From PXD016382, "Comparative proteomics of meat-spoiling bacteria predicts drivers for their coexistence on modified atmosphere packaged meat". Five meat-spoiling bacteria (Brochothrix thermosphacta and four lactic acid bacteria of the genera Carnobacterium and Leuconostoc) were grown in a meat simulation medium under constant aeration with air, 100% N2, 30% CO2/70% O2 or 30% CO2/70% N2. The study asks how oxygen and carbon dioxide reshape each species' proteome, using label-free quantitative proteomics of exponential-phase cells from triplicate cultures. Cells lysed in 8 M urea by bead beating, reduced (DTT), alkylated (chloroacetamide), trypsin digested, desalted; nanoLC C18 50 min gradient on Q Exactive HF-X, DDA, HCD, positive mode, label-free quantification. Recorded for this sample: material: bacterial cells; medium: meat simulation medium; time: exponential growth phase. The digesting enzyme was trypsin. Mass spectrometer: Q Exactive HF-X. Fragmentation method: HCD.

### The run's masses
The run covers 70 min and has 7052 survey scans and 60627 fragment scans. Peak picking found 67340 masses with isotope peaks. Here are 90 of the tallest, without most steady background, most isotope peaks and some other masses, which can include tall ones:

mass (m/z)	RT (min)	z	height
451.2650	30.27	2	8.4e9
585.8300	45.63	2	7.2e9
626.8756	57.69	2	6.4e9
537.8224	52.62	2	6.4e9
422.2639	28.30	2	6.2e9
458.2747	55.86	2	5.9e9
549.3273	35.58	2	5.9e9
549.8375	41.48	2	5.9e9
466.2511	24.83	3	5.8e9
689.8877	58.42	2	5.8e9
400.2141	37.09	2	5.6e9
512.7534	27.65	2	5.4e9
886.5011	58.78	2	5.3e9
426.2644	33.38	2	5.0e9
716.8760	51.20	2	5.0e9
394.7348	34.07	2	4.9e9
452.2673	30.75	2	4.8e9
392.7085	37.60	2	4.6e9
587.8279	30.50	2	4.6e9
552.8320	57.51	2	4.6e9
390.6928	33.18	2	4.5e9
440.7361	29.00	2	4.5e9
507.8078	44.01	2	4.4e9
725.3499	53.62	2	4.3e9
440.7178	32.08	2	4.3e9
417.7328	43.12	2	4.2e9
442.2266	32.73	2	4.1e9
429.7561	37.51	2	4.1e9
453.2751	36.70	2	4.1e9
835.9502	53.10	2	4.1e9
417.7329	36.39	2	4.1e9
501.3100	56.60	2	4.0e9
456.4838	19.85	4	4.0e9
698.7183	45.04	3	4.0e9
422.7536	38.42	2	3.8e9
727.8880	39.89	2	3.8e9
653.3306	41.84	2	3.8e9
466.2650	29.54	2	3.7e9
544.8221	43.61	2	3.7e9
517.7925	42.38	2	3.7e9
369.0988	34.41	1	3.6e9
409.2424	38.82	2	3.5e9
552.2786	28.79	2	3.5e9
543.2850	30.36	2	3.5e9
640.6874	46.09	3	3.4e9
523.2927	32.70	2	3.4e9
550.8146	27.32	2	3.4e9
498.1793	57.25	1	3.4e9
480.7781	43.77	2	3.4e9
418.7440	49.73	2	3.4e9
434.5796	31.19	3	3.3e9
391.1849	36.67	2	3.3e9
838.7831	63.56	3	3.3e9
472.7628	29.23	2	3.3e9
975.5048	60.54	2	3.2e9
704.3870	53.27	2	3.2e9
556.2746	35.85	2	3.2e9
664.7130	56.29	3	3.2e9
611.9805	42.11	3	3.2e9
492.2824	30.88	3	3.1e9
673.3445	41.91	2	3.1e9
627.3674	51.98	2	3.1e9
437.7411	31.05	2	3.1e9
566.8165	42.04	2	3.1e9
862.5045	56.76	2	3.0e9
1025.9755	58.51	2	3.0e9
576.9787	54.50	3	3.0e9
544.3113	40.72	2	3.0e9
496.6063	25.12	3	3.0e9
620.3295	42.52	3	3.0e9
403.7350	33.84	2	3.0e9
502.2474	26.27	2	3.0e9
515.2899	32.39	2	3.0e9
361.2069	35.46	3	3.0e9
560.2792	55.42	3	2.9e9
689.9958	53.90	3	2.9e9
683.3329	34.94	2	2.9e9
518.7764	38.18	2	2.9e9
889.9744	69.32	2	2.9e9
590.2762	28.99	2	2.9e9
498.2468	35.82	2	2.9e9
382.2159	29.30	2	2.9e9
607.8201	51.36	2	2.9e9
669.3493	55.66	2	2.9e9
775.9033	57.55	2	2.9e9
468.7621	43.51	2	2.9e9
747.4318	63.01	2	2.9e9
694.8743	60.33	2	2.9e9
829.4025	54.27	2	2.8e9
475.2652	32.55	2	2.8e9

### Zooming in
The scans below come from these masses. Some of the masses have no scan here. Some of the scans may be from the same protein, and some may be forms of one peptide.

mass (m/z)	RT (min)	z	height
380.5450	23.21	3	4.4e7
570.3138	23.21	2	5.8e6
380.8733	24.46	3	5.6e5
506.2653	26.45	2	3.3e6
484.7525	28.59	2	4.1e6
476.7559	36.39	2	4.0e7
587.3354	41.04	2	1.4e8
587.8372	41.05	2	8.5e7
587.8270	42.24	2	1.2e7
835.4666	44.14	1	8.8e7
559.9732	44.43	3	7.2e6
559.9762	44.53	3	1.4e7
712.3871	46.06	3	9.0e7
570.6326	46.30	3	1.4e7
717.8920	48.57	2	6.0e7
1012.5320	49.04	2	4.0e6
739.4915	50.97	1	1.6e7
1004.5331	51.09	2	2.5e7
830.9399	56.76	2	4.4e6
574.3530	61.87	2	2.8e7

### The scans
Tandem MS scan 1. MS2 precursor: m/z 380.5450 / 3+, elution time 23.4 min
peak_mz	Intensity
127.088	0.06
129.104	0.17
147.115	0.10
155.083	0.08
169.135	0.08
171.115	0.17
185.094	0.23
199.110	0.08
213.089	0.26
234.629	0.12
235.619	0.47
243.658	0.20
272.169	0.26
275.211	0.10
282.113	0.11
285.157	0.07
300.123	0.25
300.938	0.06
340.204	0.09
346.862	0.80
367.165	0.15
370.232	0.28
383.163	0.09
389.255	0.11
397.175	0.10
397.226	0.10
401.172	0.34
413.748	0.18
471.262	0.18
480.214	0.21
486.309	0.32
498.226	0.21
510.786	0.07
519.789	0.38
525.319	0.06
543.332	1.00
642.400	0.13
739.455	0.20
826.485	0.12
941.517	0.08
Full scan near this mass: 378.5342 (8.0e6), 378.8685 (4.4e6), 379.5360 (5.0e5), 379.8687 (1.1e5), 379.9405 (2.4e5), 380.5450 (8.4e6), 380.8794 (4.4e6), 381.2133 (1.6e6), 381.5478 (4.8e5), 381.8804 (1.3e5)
Peak identities:
GP-CO internal: 127.088
y1-H2O: 129.104
y1: 147.115
GP internal: 155.083
a2: 171.115
SP internal: 185.094
b2: 199.110
PD internal: 213.089
y4++: 243.658
y5++: 272.169
y2: 275.211
PDS-H2O internal: 282.113
PDS internal: 300.123
PNK internal: 340.204
y10+++: 346.862
y7++: 370.232
b4-H2O: 383.163
y3: 389.255
PDSP internal: 397.175
GPNK internal: 397.226
b4: 401.172
y8++: 413.748
y9++: 471.262
b5-H2O: 480.214
y4: 486.309
b5: 498.226
y10-H2O++: 510.786
y10++: 519.789
y5: 543.332
y6: 642.400
y7: 739.455
y8: 826.485
y9: 941.517
Top hit: TPDSPVGPNKK
Probability: 99%
Protein: Capsular polysaccharide biosynthesis protein CpsC (KIJ12_08765, A0A9Q3SYL5)

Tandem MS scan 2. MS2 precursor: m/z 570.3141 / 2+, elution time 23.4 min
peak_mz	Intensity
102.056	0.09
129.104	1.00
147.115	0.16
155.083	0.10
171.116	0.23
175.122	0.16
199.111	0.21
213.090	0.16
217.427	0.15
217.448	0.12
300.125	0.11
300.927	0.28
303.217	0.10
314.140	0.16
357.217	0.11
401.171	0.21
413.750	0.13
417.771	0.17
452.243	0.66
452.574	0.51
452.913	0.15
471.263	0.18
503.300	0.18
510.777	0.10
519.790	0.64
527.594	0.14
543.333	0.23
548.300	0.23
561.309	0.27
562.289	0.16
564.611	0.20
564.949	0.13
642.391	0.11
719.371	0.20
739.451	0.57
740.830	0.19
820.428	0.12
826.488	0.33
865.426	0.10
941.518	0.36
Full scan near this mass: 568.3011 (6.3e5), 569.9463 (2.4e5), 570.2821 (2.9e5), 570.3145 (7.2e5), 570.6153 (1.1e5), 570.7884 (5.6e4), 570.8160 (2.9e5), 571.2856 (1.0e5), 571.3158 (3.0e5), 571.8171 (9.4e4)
Same neutral mass as scan 1, at another charge and at about the same time. The peaks in common include that scan's y1, y5, y7, y8, y8++, y9, y9++ and y10++.
Peak identities:
y1-H2O: 129.104
y1: 147.115
GP internal: 155.083
a2: 171.116
b2: 199.111
PD internal: 213.090
PDS internal: 300.125
b3: 314.140
b4: 401.171
y8++: 413.750
y9++: 471.263
y10-H2O++: 510.777
y10++: 519.790
y5: 543.333
precursor-H2O++: 561.309
y7: 739.451
y8: 826.488
b9: 865.426
y9: 941.518
Top hit: TPDSPVGPNKK
Probability: 99%
Protein: Capsular polysaccharide biosynthesis protein CpsC (KIJ12_08765, A0A9Q3SYL5)

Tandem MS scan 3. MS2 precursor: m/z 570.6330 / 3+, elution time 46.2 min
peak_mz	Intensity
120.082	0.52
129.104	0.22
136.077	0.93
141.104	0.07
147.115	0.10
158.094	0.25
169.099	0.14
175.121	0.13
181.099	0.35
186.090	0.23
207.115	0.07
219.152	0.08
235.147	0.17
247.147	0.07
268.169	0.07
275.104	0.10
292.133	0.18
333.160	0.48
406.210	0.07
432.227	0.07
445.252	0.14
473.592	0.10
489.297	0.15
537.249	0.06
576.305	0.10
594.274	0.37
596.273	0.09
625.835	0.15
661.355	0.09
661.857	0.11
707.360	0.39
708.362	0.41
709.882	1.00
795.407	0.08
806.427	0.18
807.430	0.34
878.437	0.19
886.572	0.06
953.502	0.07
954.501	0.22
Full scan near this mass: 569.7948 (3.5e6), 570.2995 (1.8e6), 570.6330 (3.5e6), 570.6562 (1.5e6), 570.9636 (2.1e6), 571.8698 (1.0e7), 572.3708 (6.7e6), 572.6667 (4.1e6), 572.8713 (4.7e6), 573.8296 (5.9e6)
Peak identities:
F immonium: 120.082
Y immonium: 136.077
PA-CO internal: 141.104
y1-NH3: 158.094
PA internal: 169.099
y1: 175.121
VF-CO internal: 219.152
VF internal: 247.147
PAV internal: 268.169
b2-NH3: 275.104
b2: 292.133
y8++: 445.252
y13+++: 473.592
y4: 489.297
y10++: 576.305
y11++: 625.835
y12++: 661.355
y12++ iso1: 661.857
y13++: 709.882
Top hit: YQPAVFDTLADGTRR
Probability: 99%
Protein: a variant or close relative of Capsular polysaccharide biosynthesis protein CpsC (KIJ12_08765, A0A9Q3SYL5)
Further peaks fit a co-eluting peptide: NAFVLGMSSGR, charge 2, m/z 569.79; its peaks: b2 186.090, b3 333.160, y4 406.210, b4 432.227, y5 537.249, y6 594.274, y7 707.360, y8 806.427, y9 953.502

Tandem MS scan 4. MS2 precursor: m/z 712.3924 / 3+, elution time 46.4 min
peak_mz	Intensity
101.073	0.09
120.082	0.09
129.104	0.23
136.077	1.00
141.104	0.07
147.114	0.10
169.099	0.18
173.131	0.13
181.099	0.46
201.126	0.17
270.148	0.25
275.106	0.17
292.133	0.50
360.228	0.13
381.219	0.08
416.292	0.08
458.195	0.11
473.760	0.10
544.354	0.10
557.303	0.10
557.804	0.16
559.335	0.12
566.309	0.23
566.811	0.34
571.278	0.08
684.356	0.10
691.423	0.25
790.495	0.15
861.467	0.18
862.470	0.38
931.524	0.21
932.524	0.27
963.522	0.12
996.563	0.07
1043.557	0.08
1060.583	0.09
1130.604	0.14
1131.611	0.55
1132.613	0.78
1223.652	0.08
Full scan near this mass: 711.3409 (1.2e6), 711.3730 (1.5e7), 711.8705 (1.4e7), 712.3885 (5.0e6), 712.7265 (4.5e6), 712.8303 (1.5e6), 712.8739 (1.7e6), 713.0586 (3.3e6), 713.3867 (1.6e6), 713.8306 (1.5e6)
Peak identities:
Q immonium: 101.073
F immonium: 120.082
y1-H2O: 129.104
y1: 147.114
y3: 360.228
y5: 544.354
b5: 559.335
y6: 691.423
y7: 790.495
Top hit: KMVSISNQQNSQVFAINVK
Probability: 90%
Protein: Capsular polysaccharide biosynthesis protein CpsC (KIJ12_08765, A0A9Q3SYL5)

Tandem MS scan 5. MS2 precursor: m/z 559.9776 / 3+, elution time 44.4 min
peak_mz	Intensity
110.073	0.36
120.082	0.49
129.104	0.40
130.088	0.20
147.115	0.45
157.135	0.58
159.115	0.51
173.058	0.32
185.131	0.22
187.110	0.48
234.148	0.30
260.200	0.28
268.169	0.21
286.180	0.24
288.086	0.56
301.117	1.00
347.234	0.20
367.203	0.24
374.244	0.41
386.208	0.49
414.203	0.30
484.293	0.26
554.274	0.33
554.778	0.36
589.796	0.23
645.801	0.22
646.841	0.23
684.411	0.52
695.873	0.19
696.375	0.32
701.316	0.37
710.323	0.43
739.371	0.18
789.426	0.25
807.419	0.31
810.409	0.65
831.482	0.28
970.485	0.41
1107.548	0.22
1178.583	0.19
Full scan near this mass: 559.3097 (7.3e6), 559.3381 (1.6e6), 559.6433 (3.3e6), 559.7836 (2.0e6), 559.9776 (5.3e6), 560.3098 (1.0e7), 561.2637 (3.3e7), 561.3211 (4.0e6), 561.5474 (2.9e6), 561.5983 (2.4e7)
Peak identities:
F immonium: 120.082
y1-H2O: 129.104
y1-NH3: 130.088
y1: 147.115
y3-NH3++: 187.110
b4-NH3: 367.203
y10-NH3++: 554.274
y10-NH3++ iso1: 554.778
y11-NH3++: 589.796
y13-NH3++: 695.873
y13-NH3++ iso1: 696.375
y6: 739.371
y7: 810.409
y10-NH3: 1107.548
y11-NH3: 1178.583
Top hit: QAALVANTVADSFKDK
Probability: 60%
Alternatives: something unlisted (prob. 40%)
Protein: Capsular polysaccharide biosynthesis protein CpsC (KIJ12_08765, A0A9Q3SYL5), if the peptide is right

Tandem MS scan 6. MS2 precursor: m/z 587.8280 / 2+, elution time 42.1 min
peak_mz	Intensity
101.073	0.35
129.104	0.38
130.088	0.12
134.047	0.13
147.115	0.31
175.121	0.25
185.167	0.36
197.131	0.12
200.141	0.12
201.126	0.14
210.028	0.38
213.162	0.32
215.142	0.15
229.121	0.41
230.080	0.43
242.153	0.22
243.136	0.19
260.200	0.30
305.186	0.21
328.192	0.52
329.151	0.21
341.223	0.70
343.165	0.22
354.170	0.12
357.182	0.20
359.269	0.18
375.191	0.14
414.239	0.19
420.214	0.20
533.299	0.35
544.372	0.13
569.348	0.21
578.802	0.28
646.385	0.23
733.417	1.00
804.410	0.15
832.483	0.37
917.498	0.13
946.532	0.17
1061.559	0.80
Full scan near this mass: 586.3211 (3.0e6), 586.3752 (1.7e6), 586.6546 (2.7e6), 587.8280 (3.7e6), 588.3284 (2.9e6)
Peak identities:
y1-H2O: 129.104
y1-NH3: 130.088
y1: 147.115
y2-H2O: 200.141
a2: 201.126
b2: 229.121
y3: 305.186
N(+0.98)NV internal: 329.151
b3: 343.165
NVSI internal: 414.239
y4: 420.214
y5: 533.299
y6: 646.385
y7: 733.417
y8: 832.483
y9: 946.532
y10: 1061.559
Top hit: IN(+0.98)NVSIIDSAK
Probability: 99%
Protein: Capsular polysaccharide biosynthesis protein CpsC (KIJ12_08765, A0A9Q3SYL5)

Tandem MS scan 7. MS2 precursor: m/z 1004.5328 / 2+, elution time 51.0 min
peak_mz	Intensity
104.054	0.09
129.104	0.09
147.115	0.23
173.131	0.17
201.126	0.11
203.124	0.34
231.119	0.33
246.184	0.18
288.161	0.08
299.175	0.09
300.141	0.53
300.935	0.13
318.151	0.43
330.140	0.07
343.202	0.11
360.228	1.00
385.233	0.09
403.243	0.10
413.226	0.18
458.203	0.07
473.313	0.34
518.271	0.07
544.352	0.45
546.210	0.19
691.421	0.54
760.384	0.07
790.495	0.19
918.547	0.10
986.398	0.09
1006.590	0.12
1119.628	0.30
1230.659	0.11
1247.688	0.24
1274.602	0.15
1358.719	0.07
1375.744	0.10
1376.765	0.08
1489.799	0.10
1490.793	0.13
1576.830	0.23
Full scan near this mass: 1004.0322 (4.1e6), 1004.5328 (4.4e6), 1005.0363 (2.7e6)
Peak identities:
M immonium: 104.054
y1-H2O: 129.104
y1: 147.115
SI-CO internal: 173.131
SI internal: 201.126
a2: 203.124
b2: 231.119
y2: 246.184
SIS internal: 288.161
AIN internal: 299.175
b3-H2O: 300.141
b3: 318.151
y3-NH3: 343.202
y3: 360.228
b4-H2O: 413.226
SNQQ internal: 458.203
y4: 473.313
b5: 518.271
y5: 544.352
y6: 691.421
y7: 790.495
y8: 918.547
y10: 1119.628
y11-NH3: 1230.659
y11: 1247.688
y12-NH3: 1358.719
y12: 1375.744
y13: 1489.799
y13 iso1: 1490.793
y14: 1576.830
Top hit: MVSISNQQNSQVFAINVK isolated at M+1
Probability: 99%
Protein: Capsular polysaccharide biosynthesis protein CpsC (KIJ12_08765, A0A9Q3SYL5)

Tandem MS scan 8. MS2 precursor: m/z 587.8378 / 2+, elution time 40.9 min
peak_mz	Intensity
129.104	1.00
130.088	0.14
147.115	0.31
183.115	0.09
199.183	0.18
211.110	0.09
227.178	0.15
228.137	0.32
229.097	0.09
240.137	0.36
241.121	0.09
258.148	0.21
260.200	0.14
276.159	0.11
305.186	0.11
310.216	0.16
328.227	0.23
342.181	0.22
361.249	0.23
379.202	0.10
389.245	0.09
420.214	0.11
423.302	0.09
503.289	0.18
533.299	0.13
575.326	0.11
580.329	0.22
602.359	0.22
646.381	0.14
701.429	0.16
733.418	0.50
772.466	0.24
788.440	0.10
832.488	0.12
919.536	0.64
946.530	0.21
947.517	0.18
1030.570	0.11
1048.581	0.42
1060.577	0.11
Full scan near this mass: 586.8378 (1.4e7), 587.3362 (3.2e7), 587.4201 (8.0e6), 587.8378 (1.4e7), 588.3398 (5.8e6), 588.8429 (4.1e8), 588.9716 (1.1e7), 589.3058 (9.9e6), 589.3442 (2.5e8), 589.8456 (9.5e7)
Peak identities:
y1-H2O: 129.104
y1-NH3: 130.088
y1: 147.115
b2-NH3: 211.110
b2: 228.137
y5-H2O++: 258.148
y3: 305.186
b3: 342.181
y4: 420.214
y5: 533.299
y6: 646.381
y7: 733.418
y8: 832.488
y9: 946.530
y10: 1060.577
Top hit: INNVSIIDSAK isolated at M+1
Probability: 99%
Protein: Capsular polysaccharide biosynthesis protein CpsC (KIJ12_08765, A0A9Q3SYL5)

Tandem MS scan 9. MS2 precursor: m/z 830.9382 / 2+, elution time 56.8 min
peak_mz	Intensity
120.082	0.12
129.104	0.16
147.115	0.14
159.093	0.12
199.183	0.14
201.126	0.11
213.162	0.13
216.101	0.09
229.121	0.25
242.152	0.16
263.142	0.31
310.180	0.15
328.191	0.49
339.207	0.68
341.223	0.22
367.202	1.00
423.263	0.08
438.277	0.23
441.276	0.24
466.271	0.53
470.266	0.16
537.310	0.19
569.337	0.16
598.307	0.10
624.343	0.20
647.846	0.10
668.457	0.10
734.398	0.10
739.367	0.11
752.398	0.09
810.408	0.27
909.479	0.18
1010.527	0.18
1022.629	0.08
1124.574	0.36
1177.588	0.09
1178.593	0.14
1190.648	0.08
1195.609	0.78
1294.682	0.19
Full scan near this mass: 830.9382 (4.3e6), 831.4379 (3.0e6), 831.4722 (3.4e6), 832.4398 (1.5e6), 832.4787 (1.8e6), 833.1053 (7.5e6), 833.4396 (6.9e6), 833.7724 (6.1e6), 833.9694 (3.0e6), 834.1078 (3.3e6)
Peak identities:
F immonium: 120.082
y1-H2O: 129.104
y1: 147.115
TV internal: 201.126
LV internal: 213.162
NT internal: 216.101
a4: 339.207
b4: 367.202
a5: 438.277
b5: 466.271
b6: 537.310
y11++: 598.307
y5: 624.343
y12++: 647.846
b8-H2O: 734.398
y6: 739.367
b8: 752.398
y7: 810.408
y8: 909.479
y9: 1010.527
b12: 1124.574
y11-H2O: 1177.588
y11-NH3: 1178.593
y11: 1195.609
y12: 1294.682
Top hit: (-17.03)-QAALVANTVADSFKDK
Probability: 99%
Protein: Capsular polysaccharide biosynthesis protein CpsC (KIJ12_08765, A0A9Q3SYL5)

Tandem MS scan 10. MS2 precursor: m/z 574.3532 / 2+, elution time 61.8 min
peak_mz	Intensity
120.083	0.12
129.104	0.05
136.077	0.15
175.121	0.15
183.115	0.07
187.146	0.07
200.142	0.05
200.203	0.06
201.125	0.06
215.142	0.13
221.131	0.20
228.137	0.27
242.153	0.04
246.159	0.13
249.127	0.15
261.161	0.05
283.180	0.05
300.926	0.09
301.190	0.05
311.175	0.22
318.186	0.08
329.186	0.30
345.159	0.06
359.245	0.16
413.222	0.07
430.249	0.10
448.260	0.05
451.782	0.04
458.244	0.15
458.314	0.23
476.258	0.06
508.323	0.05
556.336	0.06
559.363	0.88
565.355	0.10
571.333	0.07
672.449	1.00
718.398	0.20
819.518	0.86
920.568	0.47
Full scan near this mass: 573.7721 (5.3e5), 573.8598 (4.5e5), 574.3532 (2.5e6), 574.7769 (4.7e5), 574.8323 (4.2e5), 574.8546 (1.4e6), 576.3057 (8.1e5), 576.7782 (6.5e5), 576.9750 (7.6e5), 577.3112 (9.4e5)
Peak identities:
F immonium: 120.083
y1: 175.121
TV-H2O internal: 183.115
LT-CO internal: 187.146
a3: 200.142
TV internal: 201.125
LT internal: 215.142
TF-CO internal: 221.131
b3: 228.137
y2: 246.159
TF internal: 249.127
FL internal: 261.161
a4: 301.190
b4-H2O: 311.175
b4: 329.186
y3: 359.245
a5: 448.260
y8-H2O++: 451.782
b5-H2O: 458.244
y4: 458.314
b5: 476.258
y9-H2O++: 508.323
y5: 559.363
b6-H2O: 571.333
y6: 672.449
y7: 819.518
y8: 920.568
Top hit: GGLTFLTVLAR
Probability: 99%
Protein: Capsular polysaccharide biosynthesis protein CpsC (KIJ12_08765, A0A9Q3SYL5)

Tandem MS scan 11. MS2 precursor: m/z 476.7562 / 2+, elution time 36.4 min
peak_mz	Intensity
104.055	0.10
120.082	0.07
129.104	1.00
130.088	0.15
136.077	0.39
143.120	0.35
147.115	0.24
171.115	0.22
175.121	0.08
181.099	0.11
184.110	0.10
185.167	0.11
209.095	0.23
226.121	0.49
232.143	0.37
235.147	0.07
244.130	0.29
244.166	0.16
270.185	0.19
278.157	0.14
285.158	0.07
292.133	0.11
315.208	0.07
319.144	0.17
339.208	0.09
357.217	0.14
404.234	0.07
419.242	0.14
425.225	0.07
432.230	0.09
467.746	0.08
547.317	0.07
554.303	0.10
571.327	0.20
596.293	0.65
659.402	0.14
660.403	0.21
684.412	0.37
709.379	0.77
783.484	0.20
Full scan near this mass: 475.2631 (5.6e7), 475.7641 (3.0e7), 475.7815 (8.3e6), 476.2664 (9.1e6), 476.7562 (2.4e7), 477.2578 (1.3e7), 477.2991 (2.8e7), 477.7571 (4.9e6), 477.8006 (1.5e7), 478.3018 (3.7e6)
Peak identities:
M immonium: 104.055
F immonium: 120.082
y1-H2O: 129.104
y1-NH3: 130.088
y1: 147.115
b2-H2O: 226.121
b2: 244.130
y2: 278.157
IGN internal: 285.158
GNF internal: 319.144
b3-H2O: 339.208
b3: 357.217
y7++: 419.242
y3: 425.225
IGNF internal: 432.230
precursor-H2O++: 467.746
y5: 596.293
y6: 709.379
Top hit: DKIGNFMK
Probability: 99%
Protein: Capsular polysaccharide biosynthesis protein CpsC (KIJ12_08765, A0A9Q3SYL5)

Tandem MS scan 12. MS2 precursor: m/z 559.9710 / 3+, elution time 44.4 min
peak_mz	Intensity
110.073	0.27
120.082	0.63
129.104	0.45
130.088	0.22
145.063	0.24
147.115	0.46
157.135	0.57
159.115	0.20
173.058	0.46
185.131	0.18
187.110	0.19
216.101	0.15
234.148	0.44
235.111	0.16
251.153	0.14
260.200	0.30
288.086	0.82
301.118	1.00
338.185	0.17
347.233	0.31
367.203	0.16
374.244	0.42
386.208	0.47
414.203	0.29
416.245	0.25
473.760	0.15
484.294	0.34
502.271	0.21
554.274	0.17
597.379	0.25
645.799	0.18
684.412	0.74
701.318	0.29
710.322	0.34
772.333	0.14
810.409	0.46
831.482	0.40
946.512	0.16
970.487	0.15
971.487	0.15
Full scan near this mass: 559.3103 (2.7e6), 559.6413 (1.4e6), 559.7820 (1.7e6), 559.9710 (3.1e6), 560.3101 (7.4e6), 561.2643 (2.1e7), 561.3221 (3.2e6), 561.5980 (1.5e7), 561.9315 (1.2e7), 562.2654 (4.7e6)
Peak identities:
F immonium: 120.082
y1-H2O: 129.104
y1-NH3: 130.088
y1: 147.115
y3-NH3++: 187.110
b4-NH3: 367.203
y10-NH3++: 554.274
y7: 810.409
Top hit: QAALVANTVADSFKDK
Probability: 60%
Alternatives: something unlisted (prob. 40%)
Protein: Capsular polysaccharide biosynthesis protein CpsC (KIJ12_08765, A0A9Q3SYL5), if the peptide is right

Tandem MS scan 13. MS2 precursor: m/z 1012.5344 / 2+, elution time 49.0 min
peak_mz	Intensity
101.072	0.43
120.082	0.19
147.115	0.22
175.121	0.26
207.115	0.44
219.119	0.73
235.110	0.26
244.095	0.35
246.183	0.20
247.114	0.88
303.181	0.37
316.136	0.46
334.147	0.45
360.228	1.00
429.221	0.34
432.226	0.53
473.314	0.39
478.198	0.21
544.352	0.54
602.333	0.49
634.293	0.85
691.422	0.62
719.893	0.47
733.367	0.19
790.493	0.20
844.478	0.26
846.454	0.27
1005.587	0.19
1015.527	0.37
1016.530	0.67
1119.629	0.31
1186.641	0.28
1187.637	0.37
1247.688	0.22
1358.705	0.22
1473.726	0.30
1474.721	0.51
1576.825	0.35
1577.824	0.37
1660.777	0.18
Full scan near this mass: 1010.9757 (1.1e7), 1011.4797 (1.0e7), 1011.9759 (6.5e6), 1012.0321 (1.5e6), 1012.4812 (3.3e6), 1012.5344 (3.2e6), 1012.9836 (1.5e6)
Peak identities:
Q immonium: 101.072
F immonium: 120.082
y1: 147.115
a2: 219.119
y2: 246.183
b2: 247.114
b3-H2O: 316.136
b3: 334.147
y3: 360.228
b4-H2O: 429.221
y4: 473.314
y5: 544.352
y6: 691.422
y7: 790.493
y9: 1005.587
y10: 1119.629
y11: 1247.688
y14: 1576.825
y14 iso1: 1577.824
Top hit: M(+15.99)VSISNQQNSQVFAINVK isolated at M+1
Probability: 98%
Protein: Capsular polysaccharide biosynthesis protein CpsC (KIJ12_08765, A0A9Q3SYL5)

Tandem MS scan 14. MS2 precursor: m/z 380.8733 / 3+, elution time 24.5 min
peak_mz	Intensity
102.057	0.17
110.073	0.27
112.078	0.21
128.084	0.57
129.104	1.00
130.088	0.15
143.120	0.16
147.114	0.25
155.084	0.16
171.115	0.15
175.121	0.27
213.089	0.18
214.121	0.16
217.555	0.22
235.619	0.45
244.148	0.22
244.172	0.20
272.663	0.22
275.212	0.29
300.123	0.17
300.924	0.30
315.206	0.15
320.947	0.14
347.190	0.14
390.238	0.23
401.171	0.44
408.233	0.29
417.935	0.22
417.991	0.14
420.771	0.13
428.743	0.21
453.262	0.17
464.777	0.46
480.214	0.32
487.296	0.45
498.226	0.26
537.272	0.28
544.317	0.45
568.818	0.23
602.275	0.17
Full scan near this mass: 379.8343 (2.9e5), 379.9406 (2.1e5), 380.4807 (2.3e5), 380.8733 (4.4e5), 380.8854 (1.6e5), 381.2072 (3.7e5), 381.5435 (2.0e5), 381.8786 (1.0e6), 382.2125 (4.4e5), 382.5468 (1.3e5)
Relative to scan 2, the neutral mass is about 0.98 Da heavier. Shared peaks include scan 2's b4 and y1. Shifted by that mass: scan 2's y5 to 544.317.
Peak identities:
y1-H2O: 129.104
y1-NH3: 130.088
y1: 147.114
a2: 171.115
y4++: 244.148
y5++: 272.663
y2: 275.212
PDS internal: 300.123
y10+++: 347.190
y3: 390.238
b4: 401.171
b5-H2O: 480.214
y4: 487.296
b5: 498.226
y5: 544.317
Top hit: TPDSPVGPN(+0.98)KK
Probability: 90%
Protein: Capsular polysaccharide biosynthesis protein CpsC (KIJ12_08765, A0A9Q3SYL5)

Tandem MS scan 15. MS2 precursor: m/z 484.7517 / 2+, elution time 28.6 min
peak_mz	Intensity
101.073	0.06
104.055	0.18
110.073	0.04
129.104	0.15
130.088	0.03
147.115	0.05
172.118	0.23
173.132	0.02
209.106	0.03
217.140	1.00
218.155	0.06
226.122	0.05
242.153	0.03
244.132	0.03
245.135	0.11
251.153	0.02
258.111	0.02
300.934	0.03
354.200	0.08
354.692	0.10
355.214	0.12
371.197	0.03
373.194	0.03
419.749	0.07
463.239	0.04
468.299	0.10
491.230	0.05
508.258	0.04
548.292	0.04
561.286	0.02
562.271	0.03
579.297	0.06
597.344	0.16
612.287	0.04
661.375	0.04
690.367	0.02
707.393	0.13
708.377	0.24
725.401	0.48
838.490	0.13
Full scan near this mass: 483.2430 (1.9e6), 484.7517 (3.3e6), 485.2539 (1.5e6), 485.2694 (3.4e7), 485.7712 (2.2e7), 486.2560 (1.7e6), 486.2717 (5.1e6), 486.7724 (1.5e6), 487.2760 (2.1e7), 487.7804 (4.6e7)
Relative to scan 11, the neutral mass is about 15.99 Da heavier. The peaks in common include that scan's b2 and y1. Shifted by that mass: scan 11's y5 to 612.287.
Peak identities:
M immonium: 104.055
y1-NH3: 130.088
y1: 147.115
b2-H2O: 226.122
b2: 244.132
y5: 612.287
Top hit: DKIGNFM(+15.99)K
Probability: 90%
Protein: Capsular polysaccharide biosynthesis protein CpsC (KIJ12_08765, A0A9Q3SYL5)

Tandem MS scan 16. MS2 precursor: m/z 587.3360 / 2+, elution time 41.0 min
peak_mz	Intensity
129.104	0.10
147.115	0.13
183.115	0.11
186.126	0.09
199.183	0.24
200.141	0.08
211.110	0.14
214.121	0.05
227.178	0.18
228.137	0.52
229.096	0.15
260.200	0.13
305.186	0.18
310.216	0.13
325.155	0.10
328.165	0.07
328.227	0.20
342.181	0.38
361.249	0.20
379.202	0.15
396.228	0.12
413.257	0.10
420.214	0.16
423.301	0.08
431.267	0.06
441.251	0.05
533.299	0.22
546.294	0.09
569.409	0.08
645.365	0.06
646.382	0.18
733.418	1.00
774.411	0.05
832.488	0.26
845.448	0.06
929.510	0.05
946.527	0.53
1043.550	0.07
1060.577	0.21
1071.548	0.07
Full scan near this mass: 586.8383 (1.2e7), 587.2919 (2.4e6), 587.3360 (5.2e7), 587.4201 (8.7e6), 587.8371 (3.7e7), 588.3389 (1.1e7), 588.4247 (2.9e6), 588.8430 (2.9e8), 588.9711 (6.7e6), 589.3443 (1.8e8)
Relative to scan 6, this peptide measures about 0.98 Da lighter. Recurring here: that scan's y1, y3, y4, y5, y6, y7, y8 and y9. Moved by the same mass: that scan's b2 to 228.137, b3 to 342.181, y10 to 1060.577.
Peak identities:
y1-H2O: 129.104
y1: 147.115
NV-CO internal: 186.126
II-CO internal: 199.183
a2: 200.141
b2-NH3: 211.110
NV internal: 214.121
II internal: 227.178
b2: 228.137
NN internal: 229.096
y3: 305.186
b3-NH3: 325.155
NNV internal: 328.165
b3: 342.181
a4: 413.257
y4: 420.214
b4: 441.251
y5: 533.299
y6: 646.382
y7: 733.418
y8: 832.488
y9-NH3: 929.510
y9: 946.527
y10-NH3: 1043.550
y10: 1060.577
Top hit: INNVSIIDSAK
Probability: 99%
Protein: Capsular polysaccharide biosynthesis protein CpsC (KIJ12_08765, A0A9Q3SYL5)

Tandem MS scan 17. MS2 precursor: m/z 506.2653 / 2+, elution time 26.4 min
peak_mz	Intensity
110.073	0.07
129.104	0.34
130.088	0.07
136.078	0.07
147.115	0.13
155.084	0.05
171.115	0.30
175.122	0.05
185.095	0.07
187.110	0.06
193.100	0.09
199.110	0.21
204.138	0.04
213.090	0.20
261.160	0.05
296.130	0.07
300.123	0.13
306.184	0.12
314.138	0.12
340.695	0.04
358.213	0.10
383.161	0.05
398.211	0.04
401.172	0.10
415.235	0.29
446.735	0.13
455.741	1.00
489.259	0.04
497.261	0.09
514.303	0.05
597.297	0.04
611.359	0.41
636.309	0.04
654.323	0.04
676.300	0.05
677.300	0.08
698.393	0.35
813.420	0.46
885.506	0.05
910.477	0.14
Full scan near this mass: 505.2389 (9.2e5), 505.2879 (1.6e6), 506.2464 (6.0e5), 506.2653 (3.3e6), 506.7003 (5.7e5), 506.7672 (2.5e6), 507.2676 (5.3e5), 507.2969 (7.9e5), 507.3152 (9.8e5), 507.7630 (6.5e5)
Relative to scan 1, this peptide measures about 128.10 Da lighter. Shared peaks include scan 1's b2, b4 and y1. Shifted by that mass: scan 1's y3 to 261.160 (y2 here), y4 to 358.213 (y3 here), y5 to 415.235 (y4 here), y6 to 514.303 (y5 here), y7 to 611.359 (y6 here).
Peak identities:
y1-H2O: 129.104
y1-NH3: 130.088
y1: 147.115
GP internal: 155.084
a2: 171.115
SP internal: 185.095
b2: 199.110
PD internal: 213.090
y2: 261.160
b3-H2O: 296.130
PDS internal: 300.123
y6++: 306.184
b3: 314.138
y7-H2O++: 340.695
y3: 358.213
b4-H2O: 383.161
y4-NH3: 398.211
b4: 401.172
y4: 415.235
y9-H2O++: 446.735
y9++: 455.741
precursor-H2O++: 497.261
y5: 514.303
b6: 597.297
y6: 611.359
b7-H2O: 636.309
b7: 654.323
y7: 698.393
y8: 813.420
y9: 910.477
Top hit: TPDSPVGPNK
Probability: 99%
Protein: Capsular polysaccharide biosynthesis protein CpsC (KIJ12_08765, A0A9Q3SYL5)

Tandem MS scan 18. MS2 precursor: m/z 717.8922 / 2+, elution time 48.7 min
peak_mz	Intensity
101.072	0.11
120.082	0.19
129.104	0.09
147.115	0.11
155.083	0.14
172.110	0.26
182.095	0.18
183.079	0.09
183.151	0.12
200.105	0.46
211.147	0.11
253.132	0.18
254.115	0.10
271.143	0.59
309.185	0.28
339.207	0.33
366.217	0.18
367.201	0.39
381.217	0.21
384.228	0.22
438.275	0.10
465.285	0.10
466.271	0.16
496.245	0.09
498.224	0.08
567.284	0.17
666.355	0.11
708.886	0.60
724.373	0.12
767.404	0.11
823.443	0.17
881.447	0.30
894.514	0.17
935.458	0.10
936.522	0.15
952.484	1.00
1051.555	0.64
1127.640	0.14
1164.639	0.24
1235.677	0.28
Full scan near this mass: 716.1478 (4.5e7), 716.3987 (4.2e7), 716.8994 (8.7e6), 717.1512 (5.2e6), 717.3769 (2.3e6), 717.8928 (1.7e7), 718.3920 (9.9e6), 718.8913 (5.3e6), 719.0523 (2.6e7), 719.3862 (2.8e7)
Peak identities:
a1: 101.072
F immonium: 120.082
y1-H2O: 129.104
y1: 147.115
a2: 172.110
b2-H2O: 182.095
b2-NH3: 183.079
b2: 200.105
b3-H2O: 253.132
b3-NH3: 254.115
b3: 271.143
b4-H2O: 366.217
b4-NH3: 367.201
y3: 381.217
b4: 384.228
b5-H2O: 465.285
b5-NH3: 466.271
y4: 496.245
y5: 567.284
y6: 666.355
precursor-H2O++: 708.886
y7: 767.404
y8: 881.447
y9-NH3: 935.458
y9: 952.484
y10: 1051.555
y11: 1164.639
y12: 1235.677
Top hit: QAALVANTVADSFK
Probability: 99%
Protein: Capsular polysaccharide biosynthesis protein CpsC (KIJ12_08765, A0A9Q3SYL5)

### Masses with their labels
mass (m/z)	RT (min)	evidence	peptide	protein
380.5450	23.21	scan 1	TPDSPVGPNKK	Capsular polysaccharide biosynthesis protein CpsC (A0A9Q3SYL5)
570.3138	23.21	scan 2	TPDSPVGPNKK	Capsular polysaccharide biosynthesis protein CpsC (A0A9Q3SYL5)
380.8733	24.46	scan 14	TPDSPVGPN(+0.98)KK	Capsular polysaccharide biosynthesis protein CpsC (A0A9Q3SYL5)
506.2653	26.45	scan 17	TPDSPVGPNK	Capsular polysaccharide biosynthesis protein CpsC (A0A9Q3SYL5)
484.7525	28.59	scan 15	DKIGNFM(+15.99)K	Capsular polysaccharide biosynthesis protein CpsC (A0A9Q3SYL5)
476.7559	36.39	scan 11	DKIGNFMK	Capsular polysaccharide biosynthesis protein CpsC (A0A9Q3SYL5)
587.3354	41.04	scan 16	INNVSIIDSAK	Capsular polysaccharide biosynthesis protein CpsC (A0A9Q3SYL5)
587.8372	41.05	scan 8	INNVSIIDSAK isolated at M+1	Capsular polysaccharide biosynthesis protein CpsC (A0A9Q3SYL5)
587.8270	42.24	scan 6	IN(+0.98)NVSIIDSAK	Capsular polysaccharide biosynthesis protein CpsC (A0A9Q3SYL5)
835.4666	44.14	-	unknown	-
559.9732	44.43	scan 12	QAALVANTVADSFKDK (uncertain)	Capsular polysaccharide biosynthesis protein CpsC (A0A9Q3SYL5), if the peptide is right
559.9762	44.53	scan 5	QAALVANTVADSFKDK (uncertain)	Capsular polysaccharide biosynthesis protein CpsC (A0A9Q3SYL5), if the peptide is right
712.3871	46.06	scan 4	KMVSISNQQNSQVFAINVK	Capsular polysaccharide biosynthesis protein CpsC (A0A9Q3SYL5)
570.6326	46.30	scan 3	YQPAVFDTLADGTRR	a variant or close relative of Capsular polysaccharide biosynthesis protein CpsC (A0A9Q3SYL5)
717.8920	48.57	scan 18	QAALVANTVADSFK	Capsular polysaccharide biosynthesis protein CpsC (A0A9Q3SYL5)
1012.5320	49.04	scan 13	M(+15.99)VSISNQQNSQVFAINVK isolated at M+1	Capsular polysaccharide biosynthesis protein CpsC (A0A9Q3SYL5)
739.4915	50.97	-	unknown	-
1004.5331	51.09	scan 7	MVSISNQQNSQVFAINVK isolated at M+1	Capsular polysaccharide biosynthesis protein CpsC (A0A9Q3SYL5)
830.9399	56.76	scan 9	(-17.03)-QAALVANTVADSFKDK	Capsular polysaccharide biosynthesis protein CpsC (A0A9Q3SYL5)
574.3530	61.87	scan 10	GGLTFLTVLAR	Capsular polysaccharide biosynthesis protein CpsC (A0A9Q3SYL5)

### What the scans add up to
- Scans 1, 2, 3, 4, 6, 7, 8, 9, 10, 11, 13, 14, 15, 16, 17 and 18: 10 peptides of Capsular polysaccharide biosynthesis protein CpsC (KIJ12_08765, A0A9Q3SYL5) or of its close relatives. Scans 5 and 12 may belong here too.